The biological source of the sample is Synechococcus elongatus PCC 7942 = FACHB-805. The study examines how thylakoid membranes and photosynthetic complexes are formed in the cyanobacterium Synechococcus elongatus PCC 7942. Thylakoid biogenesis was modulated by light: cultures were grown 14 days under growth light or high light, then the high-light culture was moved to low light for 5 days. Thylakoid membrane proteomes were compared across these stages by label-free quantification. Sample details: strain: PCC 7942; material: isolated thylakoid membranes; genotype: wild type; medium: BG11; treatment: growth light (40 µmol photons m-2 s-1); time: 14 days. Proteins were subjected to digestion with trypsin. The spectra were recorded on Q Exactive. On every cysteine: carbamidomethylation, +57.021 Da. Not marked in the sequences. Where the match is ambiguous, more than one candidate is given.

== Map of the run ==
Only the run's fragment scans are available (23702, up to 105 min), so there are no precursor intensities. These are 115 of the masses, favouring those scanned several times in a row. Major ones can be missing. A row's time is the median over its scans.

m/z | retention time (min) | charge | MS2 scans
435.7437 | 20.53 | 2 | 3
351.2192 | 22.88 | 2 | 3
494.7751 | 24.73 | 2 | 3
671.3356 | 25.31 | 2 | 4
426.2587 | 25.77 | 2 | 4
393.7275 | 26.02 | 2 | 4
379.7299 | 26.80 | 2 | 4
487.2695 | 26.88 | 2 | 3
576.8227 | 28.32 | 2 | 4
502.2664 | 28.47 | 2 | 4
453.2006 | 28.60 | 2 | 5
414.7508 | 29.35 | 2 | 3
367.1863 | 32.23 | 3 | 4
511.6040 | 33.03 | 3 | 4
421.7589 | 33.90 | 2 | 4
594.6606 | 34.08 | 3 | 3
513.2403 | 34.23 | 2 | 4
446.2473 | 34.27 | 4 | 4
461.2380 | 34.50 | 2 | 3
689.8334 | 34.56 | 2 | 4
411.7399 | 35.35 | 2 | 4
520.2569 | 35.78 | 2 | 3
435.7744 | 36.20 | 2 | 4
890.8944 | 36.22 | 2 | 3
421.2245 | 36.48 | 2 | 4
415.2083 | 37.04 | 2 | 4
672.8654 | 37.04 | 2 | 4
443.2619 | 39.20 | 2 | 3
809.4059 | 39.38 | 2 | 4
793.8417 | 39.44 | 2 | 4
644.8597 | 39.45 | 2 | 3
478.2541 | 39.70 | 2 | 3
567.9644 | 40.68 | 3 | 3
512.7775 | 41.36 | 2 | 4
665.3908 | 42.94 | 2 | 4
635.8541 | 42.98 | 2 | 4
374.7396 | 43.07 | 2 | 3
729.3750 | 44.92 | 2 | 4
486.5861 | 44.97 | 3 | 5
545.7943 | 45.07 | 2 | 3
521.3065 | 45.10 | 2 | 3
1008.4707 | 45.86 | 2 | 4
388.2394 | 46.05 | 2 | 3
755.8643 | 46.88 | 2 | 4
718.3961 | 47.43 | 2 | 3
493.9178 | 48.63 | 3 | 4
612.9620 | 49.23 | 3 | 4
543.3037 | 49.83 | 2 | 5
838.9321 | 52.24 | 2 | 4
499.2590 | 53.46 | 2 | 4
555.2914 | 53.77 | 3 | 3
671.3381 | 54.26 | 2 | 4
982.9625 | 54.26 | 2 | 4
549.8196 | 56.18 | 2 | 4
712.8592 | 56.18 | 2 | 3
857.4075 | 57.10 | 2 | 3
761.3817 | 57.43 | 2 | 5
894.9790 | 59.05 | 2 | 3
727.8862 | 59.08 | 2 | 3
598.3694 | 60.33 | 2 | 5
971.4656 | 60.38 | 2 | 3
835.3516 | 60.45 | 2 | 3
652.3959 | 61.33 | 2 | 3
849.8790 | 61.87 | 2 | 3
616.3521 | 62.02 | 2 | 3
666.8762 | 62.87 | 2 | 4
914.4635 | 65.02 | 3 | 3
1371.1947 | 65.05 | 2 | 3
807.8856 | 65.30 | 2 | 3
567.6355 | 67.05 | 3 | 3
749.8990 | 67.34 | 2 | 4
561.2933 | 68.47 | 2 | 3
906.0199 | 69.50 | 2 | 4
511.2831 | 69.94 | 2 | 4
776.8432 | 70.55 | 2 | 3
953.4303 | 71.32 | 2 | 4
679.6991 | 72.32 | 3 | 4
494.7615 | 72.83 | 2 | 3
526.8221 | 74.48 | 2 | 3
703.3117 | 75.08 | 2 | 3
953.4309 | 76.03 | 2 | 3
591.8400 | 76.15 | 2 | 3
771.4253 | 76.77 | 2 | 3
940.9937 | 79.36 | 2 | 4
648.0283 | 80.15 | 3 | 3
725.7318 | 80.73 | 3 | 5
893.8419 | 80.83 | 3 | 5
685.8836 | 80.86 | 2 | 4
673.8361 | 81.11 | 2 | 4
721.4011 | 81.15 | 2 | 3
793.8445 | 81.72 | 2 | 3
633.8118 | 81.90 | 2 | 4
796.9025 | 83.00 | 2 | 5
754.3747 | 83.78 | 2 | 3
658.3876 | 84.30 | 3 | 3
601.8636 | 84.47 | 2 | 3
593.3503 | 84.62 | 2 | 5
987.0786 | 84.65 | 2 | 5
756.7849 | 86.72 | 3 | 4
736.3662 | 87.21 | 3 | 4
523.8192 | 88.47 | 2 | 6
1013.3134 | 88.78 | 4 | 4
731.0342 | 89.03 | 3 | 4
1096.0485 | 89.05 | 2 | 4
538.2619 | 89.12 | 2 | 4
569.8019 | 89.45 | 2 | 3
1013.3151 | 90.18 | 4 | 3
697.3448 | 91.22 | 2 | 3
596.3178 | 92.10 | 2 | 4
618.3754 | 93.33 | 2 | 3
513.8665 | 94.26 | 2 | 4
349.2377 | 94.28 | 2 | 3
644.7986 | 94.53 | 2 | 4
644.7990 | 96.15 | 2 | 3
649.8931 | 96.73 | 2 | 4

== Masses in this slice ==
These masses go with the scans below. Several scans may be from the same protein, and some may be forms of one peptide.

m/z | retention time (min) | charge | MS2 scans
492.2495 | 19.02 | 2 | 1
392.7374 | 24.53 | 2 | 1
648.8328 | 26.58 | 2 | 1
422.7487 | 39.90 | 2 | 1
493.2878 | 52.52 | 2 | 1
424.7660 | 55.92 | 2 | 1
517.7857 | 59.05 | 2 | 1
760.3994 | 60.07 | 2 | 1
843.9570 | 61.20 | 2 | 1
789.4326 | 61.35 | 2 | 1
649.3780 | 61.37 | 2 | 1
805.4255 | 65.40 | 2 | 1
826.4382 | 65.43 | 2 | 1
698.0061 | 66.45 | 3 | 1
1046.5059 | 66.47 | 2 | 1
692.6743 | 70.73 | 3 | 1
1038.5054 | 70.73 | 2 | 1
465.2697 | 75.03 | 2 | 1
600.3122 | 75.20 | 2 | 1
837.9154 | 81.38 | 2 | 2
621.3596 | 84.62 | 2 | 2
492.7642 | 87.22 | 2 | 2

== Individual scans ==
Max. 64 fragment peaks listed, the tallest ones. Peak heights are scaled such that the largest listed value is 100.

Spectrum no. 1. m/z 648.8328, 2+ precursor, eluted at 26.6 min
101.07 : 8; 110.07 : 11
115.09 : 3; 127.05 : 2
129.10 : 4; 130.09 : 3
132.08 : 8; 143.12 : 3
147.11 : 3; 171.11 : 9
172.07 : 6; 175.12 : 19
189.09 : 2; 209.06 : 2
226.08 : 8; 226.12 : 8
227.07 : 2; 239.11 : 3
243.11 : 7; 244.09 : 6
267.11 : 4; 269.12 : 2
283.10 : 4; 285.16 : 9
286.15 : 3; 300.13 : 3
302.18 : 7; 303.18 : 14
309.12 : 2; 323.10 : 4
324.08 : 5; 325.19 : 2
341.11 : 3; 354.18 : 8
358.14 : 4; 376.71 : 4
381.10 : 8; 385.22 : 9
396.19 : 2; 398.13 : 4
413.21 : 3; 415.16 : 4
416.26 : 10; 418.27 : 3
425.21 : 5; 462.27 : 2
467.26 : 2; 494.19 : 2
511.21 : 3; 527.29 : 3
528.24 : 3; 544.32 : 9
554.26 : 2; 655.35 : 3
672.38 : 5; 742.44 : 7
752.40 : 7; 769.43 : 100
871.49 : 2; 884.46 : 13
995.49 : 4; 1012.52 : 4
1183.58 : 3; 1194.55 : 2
Likeliest peptide: LGNQDPQQLQR
Confidence: very likely
From: DUF1400 domain-containing protein (Synpcc7942_2609, Q31JY0)
Fragment ions: [(101.07, "imm. Q"), (143.12, "a2"), (171.11, "b2"), (172.07, "internal GN"), (175.12, "y1"), (226.12, "internal PQ"), (243.11, "internal NQ"), (244.09, "internal QD"), (285.16, "b3"), (286.15, "y2-17"), (300.13, "internal GNQ"), (303.18, "y2"), (354.18, "internal PQQ"), (358.14, "internal NQD"), (376.71, "y6-17(2+)"), (385.22, "y6(2+)"), (396.19, "b4-17"), (413.21, "b4"), (415.16, "internal GNQD"), (416.26, "y3"), (467.26, "internal PQQL"), (511.21, "b5-17"), (527.29, "y4-17"), (528.24, "b5"), (544.32, "y4"), (655.35, "y5-17"), (672.38, "y5"), (752.40, "y6-17"), (769.43, "y6"), (884.46, "y7"), (995.49, "y8-17"), (1012.52, "y8"), (1183.58, "y10")]

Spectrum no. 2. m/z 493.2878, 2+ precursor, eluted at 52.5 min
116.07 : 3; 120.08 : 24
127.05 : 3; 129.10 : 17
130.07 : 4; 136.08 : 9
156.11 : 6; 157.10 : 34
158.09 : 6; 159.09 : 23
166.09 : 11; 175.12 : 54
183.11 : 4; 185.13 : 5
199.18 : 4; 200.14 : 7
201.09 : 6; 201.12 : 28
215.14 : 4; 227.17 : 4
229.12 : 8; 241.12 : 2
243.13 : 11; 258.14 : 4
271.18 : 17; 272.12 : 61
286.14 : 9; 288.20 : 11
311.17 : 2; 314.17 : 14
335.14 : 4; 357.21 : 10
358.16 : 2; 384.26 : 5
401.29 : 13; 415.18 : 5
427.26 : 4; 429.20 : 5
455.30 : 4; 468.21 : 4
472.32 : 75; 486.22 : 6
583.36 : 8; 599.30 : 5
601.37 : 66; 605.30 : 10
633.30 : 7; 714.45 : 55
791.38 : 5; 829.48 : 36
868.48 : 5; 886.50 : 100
Likeliest peptide: VGDLEALIR
Confidence: near certain
From: DUF1400 domain-containing protein (Synpcc7942_2609, Q31JY0)
Fragment ions: [(129.10, "a2"), (157.10, "b2"), (158.09, "y1-17"), (175.12, "y1"), (185.13, "internal AL"), (199.18, "internal LI-28"), (201.09, "internal EA"), (201.12, "internal DL-28"), (215.14, "internal LE-28"), (227.17, "internal LI"), (229.12, "internal DL"), (243.13, "internal LE"), (271.18, "y2-17"), (272.12, "b3"), (286.14, "internal GDL"), (288.20, "y2"), (314.17, "internal LEA"), (358.16, "internal DLE"), (384.26, "y3-17"), (401.29, "y3"), (415.18, "internal GDLE"), (427.26, "internal LEAL"), (429.20, "internal DLEA"), (455.30, "y4-17"), (472.32, "y4"), (583.36, "y5-18"), (601.37, "y5"), (714.45, "y6"), (829.48, "y7"), (868.48, "y8-18"), (886.50, "y8")]

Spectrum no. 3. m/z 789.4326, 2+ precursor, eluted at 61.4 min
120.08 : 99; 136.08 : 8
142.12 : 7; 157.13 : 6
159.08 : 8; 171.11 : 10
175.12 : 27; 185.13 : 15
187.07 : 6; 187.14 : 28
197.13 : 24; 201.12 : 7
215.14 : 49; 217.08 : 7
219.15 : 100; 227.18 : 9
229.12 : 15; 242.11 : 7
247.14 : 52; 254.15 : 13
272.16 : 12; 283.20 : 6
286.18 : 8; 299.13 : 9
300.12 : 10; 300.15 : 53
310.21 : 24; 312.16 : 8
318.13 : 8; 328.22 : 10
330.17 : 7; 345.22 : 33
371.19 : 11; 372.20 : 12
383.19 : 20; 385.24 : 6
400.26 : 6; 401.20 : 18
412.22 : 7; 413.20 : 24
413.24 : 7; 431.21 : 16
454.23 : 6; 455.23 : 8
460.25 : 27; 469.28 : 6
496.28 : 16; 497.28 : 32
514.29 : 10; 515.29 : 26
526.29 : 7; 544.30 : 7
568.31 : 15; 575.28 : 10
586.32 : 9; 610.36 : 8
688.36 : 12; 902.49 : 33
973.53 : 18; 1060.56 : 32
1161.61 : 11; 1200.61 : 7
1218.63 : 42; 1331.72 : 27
Likeliest peptide: FVLGTSAITLDDAVR
Confidence: near certain
From: NAD-dependent epimerase/dehydratase domain-containing protein (Synpcc7942_1087, Q31PA2)
Fragment ions: [(120.08, "imm. F"), (157.13, "internal AI-28"), (159.08, "internal GT"), (171.11, "internal LG"), (175.12, "y1"), (185.13, "internal AI"), (187.07, "internal DA"), (187.14, "internal IT-28"), (197.13, "internal IT-18"), (201.12, "internal LD-28"), (215.14, "internal IT"), (219.15, "a2"), (229.12, "internal LD"), (247.14, "b2"), (254.15, "internal LGT-18"), (272.16, "internal LGT"), (286.18, "internal AIT"), (310.21, "internal ITL-18"), (312.16, "internal TLD-18"), (328.22, "internal ITL"), (330.17, "internal TLD"), (345.22, "y3"), (460.25, "y4"), (575.28, "y5"), (688.36, "y6"), (902.49, "y8"), (973.53, "y9"), (1060.56, "y10"), (1161.61, "y11"), (1218.63, "y12"), (1331.72, "y13")]

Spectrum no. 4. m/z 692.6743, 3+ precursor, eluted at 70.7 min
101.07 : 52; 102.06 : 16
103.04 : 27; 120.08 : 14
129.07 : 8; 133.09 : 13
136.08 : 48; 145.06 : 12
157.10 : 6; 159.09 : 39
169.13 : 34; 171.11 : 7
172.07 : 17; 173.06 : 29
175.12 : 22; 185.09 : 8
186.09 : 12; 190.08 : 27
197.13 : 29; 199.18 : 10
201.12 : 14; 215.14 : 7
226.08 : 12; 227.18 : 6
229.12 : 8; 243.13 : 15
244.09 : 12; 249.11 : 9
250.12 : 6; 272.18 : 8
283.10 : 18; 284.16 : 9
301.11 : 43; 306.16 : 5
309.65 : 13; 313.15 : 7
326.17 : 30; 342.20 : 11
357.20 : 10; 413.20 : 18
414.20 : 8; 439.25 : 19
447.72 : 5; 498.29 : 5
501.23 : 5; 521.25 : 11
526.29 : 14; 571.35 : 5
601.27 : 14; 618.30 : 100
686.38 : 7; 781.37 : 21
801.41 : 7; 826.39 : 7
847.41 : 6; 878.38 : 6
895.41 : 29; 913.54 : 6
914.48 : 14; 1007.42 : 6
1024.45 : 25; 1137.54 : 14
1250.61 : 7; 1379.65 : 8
Likeliest peptide: DGQISPVELLENYPTNMR
Confidence: near certain
From: DUF1400 domain-containing protein (Synpcc7942_2609, Q31JY0)
Fragment ions: [(101.07, "imm. Q"), (102.06, "imm. E"), (136.08, "imm. Y"), (145.06, "a2"), (157.10, "internal SP-28"), (169.13, "internal PV-28"), (173.06, "b2"), (175.12, "y1"), (185.09, "internal SP"), (186.09, "internal GQ"), (197.13, "internal PV"), (199.18, "internal LL-28"), (201.12, "internal IS"), (215.14, "internal EL-28"), (226.08, "internal EN-18"), (227.18, "internal LL"), (229.12, "internal VE"), (243.13, "internal EL"), (244.09, "internal EN"), (283.10, "b3-18"), (284.16, "internal SPV"), (301.11, "b3"), (306.16, "y2"), (309.65, "y5(2+)"), (313.15, "internal PTN"), (326.17, "internal PVE"), (342.20, "internal VEL"), (413.20, "internal SPVE"), (414.20, "b4"), (439.25, "internal PVEL"), (501.23, "b5"), (521.25, "y4"), (601.27, "y5-17"), (618.30, "y5"), (781.37, "y6"), (826.39, "b8"), (878.38, "y7-17"), (895.41, "y7"), (1007.42, "y8-17"), (1024.45, "y8"), (1137.54, "y9"), (1379.65, "y11")]

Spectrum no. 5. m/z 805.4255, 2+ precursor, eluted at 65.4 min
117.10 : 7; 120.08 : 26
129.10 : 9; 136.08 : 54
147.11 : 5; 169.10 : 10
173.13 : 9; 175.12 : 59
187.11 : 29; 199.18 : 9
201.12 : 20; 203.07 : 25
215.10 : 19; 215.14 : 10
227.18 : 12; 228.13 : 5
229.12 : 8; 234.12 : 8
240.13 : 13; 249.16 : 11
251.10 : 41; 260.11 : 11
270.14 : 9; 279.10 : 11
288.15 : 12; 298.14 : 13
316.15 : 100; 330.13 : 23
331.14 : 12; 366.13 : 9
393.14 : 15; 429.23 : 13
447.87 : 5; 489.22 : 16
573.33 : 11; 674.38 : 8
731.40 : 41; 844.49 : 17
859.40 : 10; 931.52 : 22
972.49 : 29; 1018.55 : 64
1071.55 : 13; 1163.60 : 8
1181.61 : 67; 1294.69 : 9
Likeliest peptide: SDLLYSSLGTGLLDR
Confidence: near certain
From: DUF1400 domain-containing protein (Synpcc7942_2609, Q31JY0)
Fragment ions: [(136.08, "imm. Y"), (173.13, "internal SL-28"), (175.12, "y1"), (199.18, "internal LL-28"), (201.12, "internal SL"), (203.07, "b2"), (227.18, "internal LL"), (229.12, "internal DL"), (251.10, "internal YS"), (288.15, "a3"), (298.14, "b3-18"), (316.15, "b3"), (429.23, "b4"), (573.33, "y5"), (674.38, "y6"), (731.40, "y7"), (844.49, "y8"), (931.52, "y9"), (1018.55, "y10"), (1163.60, "y11-18"), (1181.61, "y11"), (1294.69, "y12")]

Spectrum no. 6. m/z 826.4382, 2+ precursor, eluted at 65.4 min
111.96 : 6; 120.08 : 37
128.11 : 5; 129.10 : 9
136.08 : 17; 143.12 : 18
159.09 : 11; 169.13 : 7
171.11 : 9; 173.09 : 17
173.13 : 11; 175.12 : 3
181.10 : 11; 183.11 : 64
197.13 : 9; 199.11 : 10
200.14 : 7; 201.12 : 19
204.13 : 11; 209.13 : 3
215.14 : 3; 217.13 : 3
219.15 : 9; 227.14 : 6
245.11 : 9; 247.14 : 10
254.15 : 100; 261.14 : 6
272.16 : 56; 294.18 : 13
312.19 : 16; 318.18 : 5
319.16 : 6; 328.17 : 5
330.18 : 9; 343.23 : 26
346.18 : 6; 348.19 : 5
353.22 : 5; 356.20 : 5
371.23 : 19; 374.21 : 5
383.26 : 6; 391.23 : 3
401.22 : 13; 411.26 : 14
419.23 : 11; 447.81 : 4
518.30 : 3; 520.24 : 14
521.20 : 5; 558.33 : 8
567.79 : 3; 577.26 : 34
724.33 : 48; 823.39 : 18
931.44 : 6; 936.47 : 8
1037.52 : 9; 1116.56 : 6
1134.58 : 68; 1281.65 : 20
Likeliest peptide: VTAVFPTLVFGGGSDGK
Confidence: near certain
From: NAD-dependent epimerase/dehydratase domain-containing protein (Synpcc7942_1087, Q31PA2)
Fragment ions: [(120.08, "imm. F"), (129.10, "y1-18"), (143.12, "internal AV-28"), (171.11, "internal AV"), (173.09, "internal TA"), (173.13, "a2"), (181.10, "internal PT-18"), (183.11, "b2-18"), (197.13, "internal TL-18"), (199.11, "internal PT"), (201.12, "b2"), (204.13, "y2"), (215.14, "internal TL"), (219.15, "internal VF-28"), (247.14, "internal VF"), (254.15, "b3-18"), (272.16, "b3"), (294.18, "internal PTL-18"), (312.19, "internal PTL"), (318.18, "internal AVF"), (319.16, "y3"), (328.17, "internal FPT-18"), (343.23, "a4"), (346.18, "internal FPT"), (353.22, "b4-18"), (371.23, "b4"), (411.26, "internal PTLV"), (419.23, "internal TAVF"), (518.30, "b5"), (520.24, "y6"), (558.33, "internal PTLVF"), (567.79, "y12(2+)"), (577.26, "y7"), (724.33, "y8"), (823.39, "y9"), (936.47, "y10"), (1037.52, "y11"), (1116.56, "y12-18"), (1134.58, "y12"), (1281.65, "y13")]

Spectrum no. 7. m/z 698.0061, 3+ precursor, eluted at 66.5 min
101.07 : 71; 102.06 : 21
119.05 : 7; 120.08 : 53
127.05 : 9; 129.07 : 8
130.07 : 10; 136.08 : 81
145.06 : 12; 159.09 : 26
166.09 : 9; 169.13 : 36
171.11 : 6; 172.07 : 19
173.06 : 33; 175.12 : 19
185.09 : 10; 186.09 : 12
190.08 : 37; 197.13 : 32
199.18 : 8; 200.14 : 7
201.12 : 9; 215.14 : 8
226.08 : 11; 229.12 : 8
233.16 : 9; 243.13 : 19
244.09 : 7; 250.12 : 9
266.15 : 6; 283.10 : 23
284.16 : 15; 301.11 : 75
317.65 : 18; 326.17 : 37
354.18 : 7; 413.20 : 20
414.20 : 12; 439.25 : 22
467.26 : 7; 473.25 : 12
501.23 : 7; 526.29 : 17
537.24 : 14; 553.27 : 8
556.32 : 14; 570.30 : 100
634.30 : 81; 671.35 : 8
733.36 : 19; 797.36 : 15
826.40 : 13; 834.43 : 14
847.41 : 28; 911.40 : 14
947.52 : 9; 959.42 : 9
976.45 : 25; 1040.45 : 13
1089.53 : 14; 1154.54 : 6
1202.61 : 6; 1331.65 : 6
Relative to scan 4, the neutral mass is about 16.00 Da heavier. Recurring here: scan 4's b2, b3, b4, b5, b8 and y1. Shifted by that mass, divided by the ion's charge: scan 4's y4 to 537.24, y5 to 634.30, y5(2+) to 317.65, y6 to 797.36, y7 to 911.40.
Likeliest peptide: DGQISPVELLENYPTNM[Oxidation]R
Confidence: near certain
From: DUF1400 domain-containing protein (Synpcc7942_2609, Q31JY0)
Fragment ions: [(101.07, "imm. Q"), (102.06, "imm. E"), (136.08, "imm. Y"), (145.06, "a2"), (173.06, "b2"), (175.12, "y1"), (266.15, "internal SPV-18"), (283.10, "b3-18"), (284.16, "internal SPV"), (301.11, "b3"), (317.65, "y5(2+)"), (326.17, "internal PVE"), (413.20, "internal SPVE"), (414.20, "b4"), (439.25, "internal PVEL"), (473.25, "y4-64"), (501.23, "b5"), (537.24, "y4"), (570.30, "y5-64"), (634.30, "y5"), (733.36, "y6-64"), (797.36, "y6"), (826.40, "b8"), (847.41, "y7-64"), (911.40, "y7"), (976.45, "y8-64"), (1040.45, "y8"), (1089.53, "y9-64"), (1331.65, "y11-64")]

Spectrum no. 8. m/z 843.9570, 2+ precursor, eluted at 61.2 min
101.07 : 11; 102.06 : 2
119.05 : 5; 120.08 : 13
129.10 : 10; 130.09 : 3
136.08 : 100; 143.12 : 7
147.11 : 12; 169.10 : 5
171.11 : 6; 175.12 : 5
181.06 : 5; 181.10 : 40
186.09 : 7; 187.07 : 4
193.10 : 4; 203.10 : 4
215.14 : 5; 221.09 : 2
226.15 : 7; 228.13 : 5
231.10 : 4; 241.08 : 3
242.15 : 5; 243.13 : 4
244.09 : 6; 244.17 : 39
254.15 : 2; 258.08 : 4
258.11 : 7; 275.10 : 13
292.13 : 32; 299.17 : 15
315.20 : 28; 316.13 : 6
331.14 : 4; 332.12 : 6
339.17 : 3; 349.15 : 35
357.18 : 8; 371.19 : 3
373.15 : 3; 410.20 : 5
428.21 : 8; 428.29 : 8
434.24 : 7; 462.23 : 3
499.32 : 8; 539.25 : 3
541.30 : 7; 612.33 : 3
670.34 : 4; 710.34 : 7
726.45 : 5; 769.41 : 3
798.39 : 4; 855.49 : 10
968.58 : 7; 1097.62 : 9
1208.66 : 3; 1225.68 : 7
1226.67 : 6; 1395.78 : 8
Likeliest peptide: YQGLQEIENLAIAPK
Confidence: near certain
From: NAD-dependent epimerase/dehydratase domain-containing protein (Synpcc7942_1087, Q31PA2)
Fragment ions: [(101.07, "imm. Q"), (102.06, "imm. E"), (129.10, "y1-18"), (130.09, "y1-17"), (136.08, "imm. Y"), (143.12, "internal GL-28"), (147.11, "y1"), (169.10, "internal AP"), (171.11, "internal GL"), (186.09, "internal QG"), (215.14, "internal EI-28"), (226.15, "y2-18"), (228.13, "internal NL"), (242.15, "internal LQ"), (243.13, "internal EI"), (244.09, "internal EN"), (244.17, "y2"), (258.11, "internal QE"), (275.10, "b2-17"), (292.13, "b2"), (299.17, "internal QGL"), (315.20, "y3"), (331.14, "b3-18"), (332.12, "b3-17"), (339.17, "internal IEN-18"), (349.15, "b3"), (357.18, "internal IEN"), (371.19, "internal LQE"), (428.21, "internal GLQE"), (428.29, "y4"), (434.24, "a4"), (462.23, "b4"), (499.32, "y5"), (726.45, "y7"), (855.49, "y8"), (968.58, "y9"), (1097.62, "y10"), (1208.66, "y11-17"), (1225.68, "y11"), (1395.78, "y13")]

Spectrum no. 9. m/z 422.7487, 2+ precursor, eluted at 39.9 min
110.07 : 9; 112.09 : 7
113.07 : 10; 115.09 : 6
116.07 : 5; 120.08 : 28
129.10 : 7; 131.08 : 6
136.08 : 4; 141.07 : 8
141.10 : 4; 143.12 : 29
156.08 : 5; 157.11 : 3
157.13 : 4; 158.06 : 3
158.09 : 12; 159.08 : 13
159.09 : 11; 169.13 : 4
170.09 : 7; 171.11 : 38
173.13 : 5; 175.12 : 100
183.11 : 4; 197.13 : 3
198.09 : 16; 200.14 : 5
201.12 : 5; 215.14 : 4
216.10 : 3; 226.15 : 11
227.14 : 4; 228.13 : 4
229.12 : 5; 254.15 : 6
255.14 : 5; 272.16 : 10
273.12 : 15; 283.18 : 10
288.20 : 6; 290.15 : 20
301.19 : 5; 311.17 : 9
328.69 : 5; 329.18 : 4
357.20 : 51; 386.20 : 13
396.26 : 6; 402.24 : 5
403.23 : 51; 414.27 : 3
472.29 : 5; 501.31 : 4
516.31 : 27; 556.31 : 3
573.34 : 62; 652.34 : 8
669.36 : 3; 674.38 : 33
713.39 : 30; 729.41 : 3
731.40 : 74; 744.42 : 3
Relative to scan 5, the neutral mass is about 765.35 Da lighter. Recurring here: that scan's y1, y5, y6 and y7.
Likeliest peptide: LGTGLLDR
Confidence: near certain
From: DUF1400 domain-containing protein (Synpcc7942_2609, Q31JY0)
Fragment ions: [(112.09, "imm. R-17"), (131.08, "internal GT-28"), (141.07, "internal GT-18"), (143.12, "a2"), (157.11, "y1-18"), (158.09, "y1-17"), (159.08, "internal GT"), (171.11, "b2"), (175.12, "y1"), (198.09, "internal GTG-18"), (201.12, "internal LD-28"), (216.10, "internal GTG"), (229.12, "internal LD"), (254.15, "b3-18"), (272.16, "b3"), (273.12, "y2-17"), (290.15, "y2"), (301.19, "a4"), (311.17, "b4-18"), (328.69, "y6-18(2+)"), (329.18, "b4"), (357.20, "y7-18(2+)"), (386.20, "y3-17"), (403.23, "y3"), (516.31, "y4"), (556.31, "y5-17"), (573.34, "y5"), (674.38, "y6"), (713.39, "y7-18"), (731.40, "y7")]

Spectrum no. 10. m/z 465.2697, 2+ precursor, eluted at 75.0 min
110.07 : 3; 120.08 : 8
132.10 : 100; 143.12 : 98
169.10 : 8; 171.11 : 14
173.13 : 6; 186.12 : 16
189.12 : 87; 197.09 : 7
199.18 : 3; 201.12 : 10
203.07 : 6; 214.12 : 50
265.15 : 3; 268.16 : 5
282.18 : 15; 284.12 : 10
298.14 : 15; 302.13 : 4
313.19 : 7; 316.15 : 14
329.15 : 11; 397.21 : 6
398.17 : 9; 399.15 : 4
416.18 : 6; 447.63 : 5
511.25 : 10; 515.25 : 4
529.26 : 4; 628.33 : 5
Likeliest peptide: VNVDSLLGL
Confidence: near certain
From: DUF1400 domain-containing protein (Synpcc7942_2609, Q31JY0)
Fragment ions: [(132.10, "y1"), (171.11, "y2-18"), (173.13, "internal SL-28"), (186.12, "a2"), (189.12, "y2"), (197.09, "b2-17"), (201.12, "internal SL"), (203.07, "internal DS"), (214.12, "b2"), (284.12, "internal VDS-18"), (298.14, "internal DSL-18"), (302.13, "internal VDS"), (313.19, "b3"), (316.15, "internal DSL"), (329.15, "internal NVD"), (416.18, "internal NVDS"), (515.25, "b5"), (628.33, "b6")]

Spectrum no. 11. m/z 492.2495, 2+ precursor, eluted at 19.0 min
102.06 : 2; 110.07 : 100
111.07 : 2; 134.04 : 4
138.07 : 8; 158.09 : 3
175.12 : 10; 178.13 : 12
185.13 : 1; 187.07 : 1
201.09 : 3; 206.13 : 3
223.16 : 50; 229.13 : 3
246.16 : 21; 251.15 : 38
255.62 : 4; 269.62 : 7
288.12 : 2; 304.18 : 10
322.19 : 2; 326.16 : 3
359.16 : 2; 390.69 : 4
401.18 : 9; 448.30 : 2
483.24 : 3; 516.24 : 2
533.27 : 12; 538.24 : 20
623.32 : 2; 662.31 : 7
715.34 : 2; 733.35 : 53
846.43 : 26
Likeliest peptide: HLAETGEAR
Confidence: near certain
From: DUF1400 domain-containing protein (Synpcc7942_2609, Q31JY0)
Fragment ions: [(102.06, "imm. E"), (110.07, "imm. H"), (158.09, "y1-17"), (175.12, "y1"), (185.13, "internal LA"), (187.07, "internal GE"), (201.09, "internal AE"), (223.16, "a2"), (229.13, "y2-17"), (246.16, "y2"), (251.15, "b2"), (288.12, "internal ETG"), (304.18, "b3-18"), (322.19, "b3"), (359.16, "internal AETG"), (483.24, "precursor-18(2+)"), (516.24, "y5-17"), (533.27, "y5"), (662.31, "y6"), (715.34, "y7-18"), (733.35, "y7"), (846.43, "y8")]

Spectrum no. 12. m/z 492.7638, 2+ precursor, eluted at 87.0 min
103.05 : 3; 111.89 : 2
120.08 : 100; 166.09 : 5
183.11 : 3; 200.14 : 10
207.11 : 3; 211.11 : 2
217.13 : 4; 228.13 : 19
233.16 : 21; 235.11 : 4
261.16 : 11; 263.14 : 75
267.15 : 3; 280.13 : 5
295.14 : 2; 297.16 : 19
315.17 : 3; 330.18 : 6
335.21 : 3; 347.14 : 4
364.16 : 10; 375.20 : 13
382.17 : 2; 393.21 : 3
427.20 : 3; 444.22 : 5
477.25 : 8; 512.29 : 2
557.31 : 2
Likeliest peptide: FLNLSFPF
Confidence: very likely
From: DUF1400 domain-containing protein (Synpcc7942_2609, Q31JY0)
Fragment ions: [(120.08, "imm. F"), (166.09, "y1"), (200.14, "internal LN-28"), (207.11, "internal SF-28"), (228.13, "internal LN"), (233.16, "a2"), (235.11, "internal SF"), (261.16, "b2"), (263.14, "y2"), (297.16, "internal NLS-18"), (315.17, "internal NLS"), (375.20, "b3"), (557.31, "b5-18")]

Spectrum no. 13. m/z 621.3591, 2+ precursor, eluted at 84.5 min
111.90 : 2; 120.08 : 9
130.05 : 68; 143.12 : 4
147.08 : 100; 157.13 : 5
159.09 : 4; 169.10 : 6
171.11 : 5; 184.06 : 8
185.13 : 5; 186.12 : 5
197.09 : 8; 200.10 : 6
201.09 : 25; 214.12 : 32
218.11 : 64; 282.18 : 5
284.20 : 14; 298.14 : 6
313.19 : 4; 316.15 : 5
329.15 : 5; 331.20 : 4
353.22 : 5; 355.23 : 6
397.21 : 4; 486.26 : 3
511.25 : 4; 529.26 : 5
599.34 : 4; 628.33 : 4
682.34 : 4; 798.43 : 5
Compared with scan 10, this peptide measures about 312.18 Da heavier. The peaks in common include scan 10's b2, b3 and b6.
Likeliest peptide: VNVDSLLGLIAQ
Confidence: near certain
From: DUF1400 domain-containing protein (Synpcc7942_2609, Q31JY0)
Fragment ions: [(130.05, "y1-17"), (143.12, "internal LG-28"), (147.08, "y1"), (157.13, "internal IA-28"), (171.11, "internal LG"), (185.13, "internal IA"), (186.12, "a2"), (197.09, "b2-17"), (200.10, "y2-18"), (201.09, "y2-17"), (214.12, "b2"), (218.11, "y2"), (284.20, "internal LLG"), (298.14, "internal DSL-18"), (313.19, "b3"), (316.15, "internal DSL"), (329.15, "internal NVD"), (331.20, "y3"), (355.23, "internal GLIA"), (628.33, "b6"), (798.43, "b8")]

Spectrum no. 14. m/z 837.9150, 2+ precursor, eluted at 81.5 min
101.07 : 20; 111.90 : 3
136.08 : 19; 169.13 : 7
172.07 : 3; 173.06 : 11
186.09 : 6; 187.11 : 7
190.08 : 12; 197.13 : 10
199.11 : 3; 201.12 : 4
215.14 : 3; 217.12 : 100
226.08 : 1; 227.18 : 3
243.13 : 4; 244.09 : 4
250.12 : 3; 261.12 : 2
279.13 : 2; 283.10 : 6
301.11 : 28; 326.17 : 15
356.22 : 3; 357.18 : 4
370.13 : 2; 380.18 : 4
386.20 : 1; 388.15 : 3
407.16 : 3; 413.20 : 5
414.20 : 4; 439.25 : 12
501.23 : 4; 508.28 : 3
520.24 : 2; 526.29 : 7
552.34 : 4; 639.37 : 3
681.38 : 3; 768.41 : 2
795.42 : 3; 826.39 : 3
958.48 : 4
Compared with scan 4, the neutral mass is about 401.19 Da lighter. Recurring here: scan 4's b2, b3, b4, b5 and b8. Moved by the same mass: scan 4's y5 to 217.12 (y2 here), y6 to 380.18 (y3 here).
Likeliest peptide: DGQISPVELLENYPT
Confidence: near certain
From: DUF1400 domain-containing protein (Synpcc7942_2609, Q31JY0)
Fragment ions: [(101.07, "imm. Q"), (136.08, "imm. Y"), (169.13, "internal PV-28"), (173.06, "b2"), (186.09, "internal GQ"), (197.13, "internal PV"), (199.11, "y2-18"), (201.12, "internal IS"), (215.14, "internal EL-28"), (217.12, "y2"), (226.08, "internal EN-18"), (227.18, "internal LL"), (243.13, "internal EL"), (244.09, "internal EN"), (261.12, "internal YP"), (283.10, "b3-18"), (301.11, "b3"), (326.17, "internal PVE"), (356.22, "internal ELL"), (357.18, "internal LEN"), (380.18, "y3"), (386.20, "a4"), (407.16, "internal ENY"), (413.20, "internal SPVE"), (414.20, "b4"), (439.25, "internal PVEL"), (501.23, "b5"), (520.24, "internal LENY"), (552.34, "internal PVELL"), (681.38, "internal PVELLE"), (826.39, "b8")]

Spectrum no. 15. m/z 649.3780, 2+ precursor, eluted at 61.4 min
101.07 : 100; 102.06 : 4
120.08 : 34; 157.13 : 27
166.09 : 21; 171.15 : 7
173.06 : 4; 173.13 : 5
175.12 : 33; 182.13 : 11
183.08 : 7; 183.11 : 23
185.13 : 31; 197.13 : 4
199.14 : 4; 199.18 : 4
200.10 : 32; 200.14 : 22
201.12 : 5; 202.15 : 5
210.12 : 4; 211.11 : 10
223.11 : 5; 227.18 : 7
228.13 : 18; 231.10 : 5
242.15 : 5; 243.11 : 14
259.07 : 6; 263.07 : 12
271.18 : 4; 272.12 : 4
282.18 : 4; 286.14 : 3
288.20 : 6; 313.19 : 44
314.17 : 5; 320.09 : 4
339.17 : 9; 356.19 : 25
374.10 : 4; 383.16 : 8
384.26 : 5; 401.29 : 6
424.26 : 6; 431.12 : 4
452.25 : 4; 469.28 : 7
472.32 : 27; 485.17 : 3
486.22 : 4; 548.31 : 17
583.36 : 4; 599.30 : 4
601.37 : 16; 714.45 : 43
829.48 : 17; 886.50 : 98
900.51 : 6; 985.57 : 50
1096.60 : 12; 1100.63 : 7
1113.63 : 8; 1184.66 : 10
Against scan 2, the neutral mass is about 312.18 Da heavier. Recurring here: scan 2's y1, y2, y3, y4, y5, y6, y7 and y8. Shifted by that mass: that scan's b2 to 469.28 (b5 here).
Likeliest peptide: IAQVGDLEALIR
Confidence: near certain
From: DUF1400 domain-containing protein (Synpcc7942_2609, Q31JY0)
Fragment ions: [(101.07, "imm. Q"), (102.06, "imm. E"), (157.13, "a2"), (173.06, "internal GD"), (175.12, "y1"), (185.13, "b2"), (199.18, "internal LI-28"), (200.10, "internal AQ"), (200.14, "internal QV-28"), (227.18, "internal LI"), (228.13, "internal QV"), (271.18, "y2-17"), (272.12, "internal VGD"), (286.14, "internal GDL"), (288.20, "y2"), (313.19, "b3"), (314.17, "internal LEA"), (356.19, "internal AQVG"), (384.26, "y3-17"), (401.29, "y3"), (452.25, "b5-17"), (469.28, "b5"), (472.32, "y4"), (548.31, "y10-18(2+)"), (583.36, "y5-18"), (601.37, "y5"), (714.45, "y6"), (829.48, "y7"), (886.50, "y8"), (985.57, "y9"), (1096.60, "y10-17"), (1113.63, "y10"), (1184.66, "y11")]

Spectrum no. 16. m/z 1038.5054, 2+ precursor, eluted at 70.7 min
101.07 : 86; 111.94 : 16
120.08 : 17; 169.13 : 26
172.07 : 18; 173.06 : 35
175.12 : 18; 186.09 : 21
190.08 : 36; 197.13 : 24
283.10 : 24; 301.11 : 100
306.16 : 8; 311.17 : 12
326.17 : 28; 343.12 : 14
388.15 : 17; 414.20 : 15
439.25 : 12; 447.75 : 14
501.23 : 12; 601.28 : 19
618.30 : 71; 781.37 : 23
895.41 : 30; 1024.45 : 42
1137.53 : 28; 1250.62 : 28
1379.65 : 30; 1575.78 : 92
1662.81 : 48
Same neutral mass as scan 4, in a different charge state and at about the same time. Recurring here: that scan's y1, y2, y5, y6, y7, y8, y9 and y11.
Likeliest peptide: DGQISPVELLENYPTNMR
Confidence: near certain
From: DUF1400 domain-containing protein (Synpcc7942_2609, Q31JY0)
Fragment ions: [(101.07, "imm. Q"), (169.13, "internal PV-28"), (173.06, "b2"), (175.12, "y1"), (186.09, "internal GQ"), (197.13, "internal PV"), (283.10, "b3-18"), (301.11, "b3"), (306.16, "y2"), (326.17, "internal PVE"), (414.20, "b4"), (439.25, "internal PVEL"), (501.23, "b5"), (601.28, "y5-17"), (618.30, "y5"), (781.37, "y6"), (895.41, "y7"), (1024.45, "y8"), (1137.53, "y9"), (1250.62, "y10"), (1379.65, "y11"), (1575.78, "y13"), (1662.81, "y14")]

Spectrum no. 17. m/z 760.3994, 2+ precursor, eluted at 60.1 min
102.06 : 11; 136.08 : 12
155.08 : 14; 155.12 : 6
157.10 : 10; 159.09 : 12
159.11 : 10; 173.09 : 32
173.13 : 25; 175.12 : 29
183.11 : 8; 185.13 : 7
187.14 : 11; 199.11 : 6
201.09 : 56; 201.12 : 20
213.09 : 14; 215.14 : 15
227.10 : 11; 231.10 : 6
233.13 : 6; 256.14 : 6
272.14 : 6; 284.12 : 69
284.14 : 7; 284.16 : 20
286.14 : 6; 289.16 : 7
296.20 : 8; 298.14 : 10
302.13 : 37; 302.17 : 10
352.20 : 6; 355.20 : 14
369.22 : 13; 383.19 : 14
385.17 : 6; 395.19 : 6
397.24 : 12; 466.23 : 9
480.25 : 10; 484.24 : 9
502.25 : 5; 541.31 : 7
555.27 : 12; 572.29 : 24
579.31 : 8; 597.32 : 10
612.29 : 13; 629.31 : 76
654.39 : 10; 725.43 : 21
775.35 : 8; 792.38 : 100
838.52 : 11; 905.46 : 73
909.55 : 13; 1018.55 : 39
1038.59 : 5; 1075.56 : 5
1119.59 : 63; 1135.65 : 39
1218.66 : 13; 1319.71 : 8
Likeliest peptide: AETVTLIYGPWNR
Confidence: near certain
From: DUF1400 domain-containing protein (Synpcc7942_2609, Q31JY0)
Fragment ions: [(102.06, "imm. E"), (136.08, "imm. Y"), (155.08, "internal GP"), (159.09, "imm. W"), (173.09, "a2"), (173.13, "internal TV-28"), (175.12, "y1"), (183.11, "internal TV-18"), (187.14, "internal TL-28"), (201.09, "b2"), (201.12, "internal TV"), (213.09, "internal ET-18"), (215.14, "internal TL"), (231.10, "internal ET"), (256.14, "internal PW-28"), (272.14, "y2-17"), (284.12, "b3-18"), (284.14, "internal PW"), (284.16, "internal TVT-18"), (289.16, "y2"), (302.13, "b3"), (302.17, "internal TVT"), (383.19, "b4-18"), (484.24, "b5-18"), (502.25, "b5"), (555.27, "y4-17"), (572.29, "y4"), (597.32, "b6-18"), (612.29, "y5-17"), (629.31, "y5"), (775.35, "y6-17"), (792.38, "y6"), (905.46, "y7"), (1018.55, "y8"), (1119.59, "y9"), (1218.66, "y10"), (1319.71, "y11")]

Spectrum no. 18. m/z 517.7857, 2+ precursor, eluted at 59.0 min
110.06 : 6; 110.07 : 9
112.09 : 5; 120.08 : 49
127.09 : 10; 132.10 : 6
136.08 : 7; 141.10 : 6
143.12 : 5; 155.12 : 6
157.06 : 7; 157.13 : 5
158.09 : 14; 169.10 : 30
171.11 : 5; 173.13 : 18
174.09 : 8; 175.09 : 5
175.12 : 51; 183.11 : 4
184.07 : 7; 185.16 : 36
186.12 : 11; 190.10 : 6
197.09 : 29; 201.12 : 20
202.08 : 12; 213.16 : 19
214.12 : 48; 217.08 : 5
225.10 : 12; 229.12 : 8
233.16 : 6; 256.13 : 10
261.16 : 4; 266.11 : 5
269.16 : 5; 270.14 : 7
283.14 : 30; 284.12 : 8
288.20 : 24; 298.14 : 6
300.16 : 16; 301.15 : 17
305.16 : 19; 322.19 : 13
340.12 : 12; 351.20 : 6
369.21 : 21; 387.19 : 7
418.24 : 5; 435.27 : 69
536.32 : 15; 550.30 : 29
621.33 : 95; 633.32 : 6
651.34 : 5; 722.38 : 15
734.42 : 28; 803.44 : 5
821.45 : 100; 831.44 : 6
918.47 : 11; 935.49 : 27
Likeliest peptide: VNSLADLFR
Confidence: near certain
From: NAD-dependent epimerase/dehydratase domain-containing protein (Synpcc7942_1087, Q31PA2)
Fragment ions: [(112.09, "imm. R-17"), (120.08, "imm. F"), (158.09, "y1-17"), (173.13, "internal SL-28"), (174.09, "internal NS-28"), (175.12, "y1"), (183.11, "internal SL-18"), (184.07, "internal NS-18"), (186.12, "a2"), (197.09, "b2-17"), (201.12, "internal SL"), (202.08, "internal NS"), (214.12, "b2"), (229.12, "internal DL"), (233.16, "internal LF-28"), (261.16, "internal LF"), (283.14, "b3-18"), (284.12, "b3-17"), (300.16, "internal LAD"), (301.15, "b3"), (305.16, "y2-17"), (322.19, "y2"), (387.19, "internal SLAD"), (418.24, "y3-17"), (435.27, "y3"), (550.30, "y4"), (621.33, "y5"), (734.42, "y6"), (803.44, "y7-18"), (821.45, "y7"), (918.47, "y8-17"), (935.49, "y8")]

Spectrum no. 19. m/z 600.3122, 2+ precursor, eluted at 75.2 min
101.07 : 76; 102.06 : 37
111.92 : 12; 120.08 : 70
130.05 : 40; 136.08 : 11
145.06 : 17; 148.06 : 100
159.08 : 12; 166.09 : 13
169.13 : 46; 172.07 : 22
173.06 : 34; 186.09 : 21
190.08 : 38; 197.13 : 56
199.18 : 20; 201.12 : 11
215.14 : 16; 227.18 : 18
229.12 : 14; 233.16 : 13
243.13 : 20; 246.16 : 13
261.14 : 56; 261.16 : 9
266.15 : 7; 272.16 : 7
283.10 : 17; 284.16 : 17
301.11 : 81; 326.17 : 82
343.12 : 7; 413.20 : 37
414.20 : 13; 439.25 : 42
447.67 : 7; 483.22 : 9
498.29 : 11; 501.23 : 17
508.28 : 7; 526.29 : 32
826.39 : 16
Compared with scan 14, this peptide measures about 475.21 Da lighter. Recurring here: scan 14's b2, b3, b4, b5 and b8.
Likeliest peptide: DGQISPVELLE
Confidence: near certain
From: DUF1400 domain-containing protein (Synpcc7942_2609, Q31JY0)
Fragment ions: [(101.07, "imm. Q"), (102.06, "imm. E"), (130.05, "y1-18"), (145.06, "a2"), (148.06, "y1"), (173.06, "b2"), (243.13, "y2-18"), (261.14, "y2"), (266.15, "internal SPV-18"), (283.10, "b3-18"), (284.16, "internal SPV"), (301.11, "b3"), (326.17, "internal PVE"), (413.20, "internal SPVE"), (414.20, "b4"), (439.25, "internal PVEL"), (483.22, "b5-18"), (501.23, "b5"), (826.39, "b8")]

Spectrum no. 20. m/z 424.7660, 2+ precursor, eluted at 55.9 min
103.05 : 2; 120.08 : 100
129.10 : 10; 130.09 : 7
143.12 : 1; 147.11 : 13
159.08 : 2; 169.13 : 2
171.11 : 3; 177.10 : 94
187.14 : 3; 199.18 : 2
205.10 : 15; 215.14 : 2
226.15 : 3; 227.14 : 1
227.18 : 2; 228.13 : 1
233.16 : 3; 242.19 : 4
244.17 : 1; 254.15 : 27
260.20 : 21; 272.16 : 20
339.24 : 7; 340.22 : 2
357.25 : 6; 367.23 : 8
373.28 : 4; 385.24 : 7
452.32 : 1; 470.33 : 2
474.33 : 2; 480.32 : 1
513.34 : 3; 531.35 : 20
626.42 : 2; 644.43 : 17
Likeliest peptide: GFLGTILK
Confidence: near certain
From: DUF1400 domain-containing protein (Synpcc7942_2609, Q31JY0)
Fragment ions: [(120.08, "imm. F"), (129.10, "y1-18"), (130.09, "y1-17"), (143.12, "internal LG-28"), (147.11, "y1"), (159.08, "internal GT"), (171.11, "internal LG"), (177.10, "a2"), (187.14, "internal TI-28"), (199.18, "internal IL-28"), (205.10, "b2"), (215.14, "internal TI"), (227.18, "internal IL"), (242.19, "y2-18"), (254.15, "internal LGT-18"), (260.20, "y2"), (272.16, "internal LGT"), (373.28, "y3"), (385.24, "internal LGTI"), (474.33, "y4"), (513.34, "y5-18"), (531.35, "y5"), (626.42, "y6-18"), (644.43, "y6")]

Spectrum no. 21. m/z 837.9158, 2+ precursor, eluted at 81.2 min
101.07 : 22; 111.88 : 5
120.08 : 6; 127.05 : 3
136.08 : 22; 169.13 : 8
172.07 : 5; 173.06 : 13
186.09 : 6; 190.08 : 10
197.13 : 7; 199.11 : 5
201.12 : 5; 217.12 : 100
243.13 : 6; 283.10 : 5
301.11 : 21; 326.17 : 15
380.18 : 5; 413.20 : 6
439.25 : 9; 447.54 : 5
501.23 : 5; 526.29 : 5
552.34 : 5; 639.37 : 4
Same precursor as scan 14 and at about the same time. Shared peaks include scan 14's b2, b3, b5, y2 and y3.
Likeliest peptide: DGQISPVELLENYPT
Confidence: very likely
From: DUF1400 domain-containing protein (Synpcc7942_2609, Q31JY0)
Fragment ions: [(101.07, "imm. Q"), (136.08, "imm. Y"), (169.13, "internal PV-28"), (173.06, "b2"), (186.09, "internal GQ"), (197.13, "internal PV"), (199.11, "y2-18"), (201.12, "internal IS"), (217.12, "y2"), (243.13, "internal EL"), (283.10, "b3-18"), (301.11, "b3"), (326.17, "internal PVE"), (380.18, "y3"), (413.20, "internal SPVE"), (439.25, "internal PVEL"), (501.23, "b5"), (552.34, "internal PVELL")]

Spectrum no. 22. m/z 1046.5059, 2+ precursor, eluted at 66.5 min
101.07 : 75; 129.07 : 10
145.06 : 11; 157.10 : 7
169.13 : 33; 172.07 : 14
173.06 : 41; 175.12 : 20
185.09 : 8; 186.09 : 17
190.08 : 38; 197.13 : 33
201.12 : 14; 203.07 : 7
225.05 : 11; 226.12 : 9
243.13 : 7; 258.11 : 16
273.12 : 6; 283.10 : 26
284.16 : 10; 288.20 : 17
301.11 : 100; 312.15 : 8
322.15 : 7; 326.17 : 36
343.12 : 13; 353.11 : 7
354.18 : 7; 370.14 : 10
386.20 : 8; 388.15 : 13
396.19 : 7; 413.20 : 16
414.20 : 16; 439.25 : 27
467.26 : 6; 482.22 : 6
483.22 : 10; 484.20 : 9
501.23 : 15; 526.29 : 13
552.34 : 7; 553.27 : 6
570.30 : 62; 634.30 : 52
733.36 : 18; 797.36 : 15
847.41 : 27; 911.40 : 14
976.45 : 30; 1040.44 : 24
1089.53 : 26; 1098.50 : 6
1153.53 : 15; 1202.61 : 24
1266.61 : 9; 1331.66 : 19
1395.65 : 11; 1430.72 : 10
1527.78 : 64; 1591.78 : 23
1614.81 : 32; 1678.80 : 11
Same neutral mass as scan 7, in a different charge state and at about the same time. Shared peaks include scan 7's b3, b4, b5, y1, y5, y6, y7 and y8.
Likeliest peptide: DGQISPVELLENYPTNM[Oxidation]R
Confidence: near certain
From: DUF1400 domain-containing protein (Synpcc7942_2609, Q31JY0)
Fragment ions: [(101.07, "imm. Q"), (145.06, "a2"), (173.06, "b2"), (175.12, "y1"), (273.12, "a3"), (283.10, "b3-18"), (284.16, "internal SPV"), (301.11, "b3"), (322.15, "y2"), (326.17, "internal PVE"), (386.20, "a4"), (396.19, "b4-18"), (413.20, "internal SPVE"), (414.20, "b4"), (439.25, "internal PVEL"), (483.22, "b5-18"), (484.20, "b5-17"), (501.23, "b5"), (552.34, "internal PVELL"), (570.30, "y5-64"), (634.30, "y5"), (733.36, "y6-64"), (797.36, "y6"), (847.41, "y7-64"), (911.40, "y7"), (976.45, "y8-64"), (1040.44, "y8"), (1089.53, "y9-64"), (1153.53, "y9"), (1202.61, "y10-64"), (1266.61, "y10"), (1331.66, "y11-64"), (1395.65, "y11"), (1430.72, "y12-64"), (1527.78, "y13-64"), (1591.78, "y13"), (1614.81, "y14-64"), (1678.80, "y14")]

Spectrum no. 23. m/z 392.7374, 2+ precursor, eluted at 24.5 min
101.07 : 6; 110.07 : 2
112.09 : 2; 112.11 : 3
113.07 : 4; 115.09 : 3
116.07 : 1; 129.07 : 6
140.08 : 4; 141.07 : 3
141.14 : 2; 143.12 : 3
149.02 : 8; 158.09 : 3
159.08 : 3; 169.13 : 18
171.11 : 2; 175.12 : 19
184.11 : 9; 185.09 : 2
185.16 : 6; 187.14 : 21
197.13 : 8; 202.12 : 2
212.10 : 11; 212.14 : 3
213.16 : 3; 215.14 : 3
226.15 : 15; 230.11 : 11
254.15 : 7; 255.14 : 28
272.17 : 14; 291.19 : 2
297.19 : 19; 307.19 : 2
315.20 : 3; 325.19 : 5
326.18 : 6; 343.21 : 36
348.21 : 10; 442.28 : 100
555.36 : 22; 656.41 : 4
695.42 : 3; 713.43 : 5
Likeliest peptide: AGTIVAPR
Confidence: near certain
From: DUF1400 domain-containing protein (Synpcc7942_2609, Q31JY0)
Fragment ions: [(101.07, "a2"), (112.09, "imm. R-17"), (129.07, "b2"), (141.07, "internal GT-18"), (143.12, "internal VA-28"), (158.09, "y1-17"), (159.08, "internal GT"), (171.11, "internal VA"), (175.12, "y1"), (185.16, "internal IV-28"), (187.14, "internal TI-28"), (197.13, "internal TI-18"), (202.12, "a3"), (212.10, "b3-18"), (213.16, "internal IV"), (215.14, "internal TI"), (230.11, "b3"), (255.14, "y2-17"), (272.17, "y2"), (325.19, "b4-18"), (326.18, "y3-17"), (343.21, "y3"), (348.21, "y7-18(2+)"), (442.28, "y4"), (555.36, "y5"), (656.41, "y6"), (695.42, "y7-18"), (713.43, "y7")]

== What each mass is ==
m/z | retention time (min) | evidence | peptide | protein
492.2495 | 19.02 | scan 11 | HLAETGEAR | DUF1400 domain-containing protein (Q31JY0)
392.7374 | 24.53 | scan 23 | AGTIVAPR | DUF1400 domain-containing protein (Q31JY0)
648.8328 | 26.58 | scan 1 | LGNQDPQQLQR | DUF1400 domain-containing protein (Q31JY0)
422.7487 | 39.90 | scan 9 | LGTGLLDR | DUF1400 domain-containing protein (Q31JY0)
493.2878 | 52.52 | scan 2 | VGDLEALIR | DUF1400 domain-containing protein (Q31JY0)
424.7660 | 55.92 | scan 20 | GFLGTILK | DUF1400 domain-containing protein (Q31JY0)
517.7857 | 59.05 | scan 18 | VNSLADLFR | NAD-dependent epimerase/dehydratase domain-containing protein (Q31PA2)
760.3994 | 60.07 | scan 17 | AETVTLIYGPWNR | DUF1400 domain-containing protein (Q31JY0)
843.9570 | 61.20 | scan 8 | YQGLQEIENLAIAPK | NAD-dependent epimerase/dehydratase domain-containing protein (Q31PA2)
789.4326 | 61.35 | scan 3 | FVLGTSAITLDDAVR | NAD-dependent epimerase/dehydratase domain-containing protein (Q31PA2)
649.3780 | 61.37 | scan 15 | IAQVGDLEALIR | DUF1400 domain-containing protein (Q31JY0)
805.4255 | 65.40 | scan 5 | SDLLYSSLGTGLLDR | DUF1400 domain-containing protein (Q31JY0)
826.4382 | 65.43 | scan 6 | VTAVFPTLVFGGGSDGK | NAD-dependent epimerase/dehydratase domain-containing protein (Q31PA2)
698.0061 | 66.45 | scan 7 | DGQISPVELLENYPTNM[Oxidation]R | DUF1400 domain-containing protein (Q31JY0)
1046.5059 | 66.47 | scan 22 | DGQISPVELLENYPTNM[Oxidation]R | DUF1400 domain-containing protein (Q31JY0)
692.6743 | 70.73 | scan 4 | DGQISPVELLENYPTNMR | DUF1400 domain-containing protein (Q31JY0)
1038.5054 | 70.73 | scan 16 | DGQISPVELLENYPTNMR | DUF1400 domain-containing protein (Q31JY0)
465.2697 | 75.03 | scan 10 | VNVDSLLGL | DUF1400 domain-containing protein (Q31JY0)
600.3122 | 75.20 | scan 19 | DGQISPVELLE | DUF1400 domain-containing protein (Q31JY0)
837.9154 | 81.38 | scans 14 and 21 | DGQISPVELLENYPT | DUF1400 domain-containing protein (Q31JY0)
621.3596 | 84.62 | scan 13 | VNVDSLLGLIAQ | DUF1400 domain-containing protein (Q31JY0)
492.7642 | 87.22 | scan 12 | FLNLSFPF | DUF1400 domain-containing protein (Q31JY0)

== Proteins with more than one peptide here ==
- Scans 1, 2, 4, 5, 7, 9, 10, 11, 12, 13, 14, 15, 16, 17, 19, 20, 21, 22 and 23: 15 peptides of DUF1400 domain-containing protein (Synpcc7942_2609, Q31JY0). These scans cover residues 25-37, 46-81, 87-109 and 130-168 of its 176 residues.
- Scans 3, 6, 8 and 18: 4 peptides of NAD-dependent epimerase/dehydratase domain-containing protein (Synpcc7942_1087, Q31PA2). These scans cover residues 140-171, 227-241 and 303-311 of its 324 residues.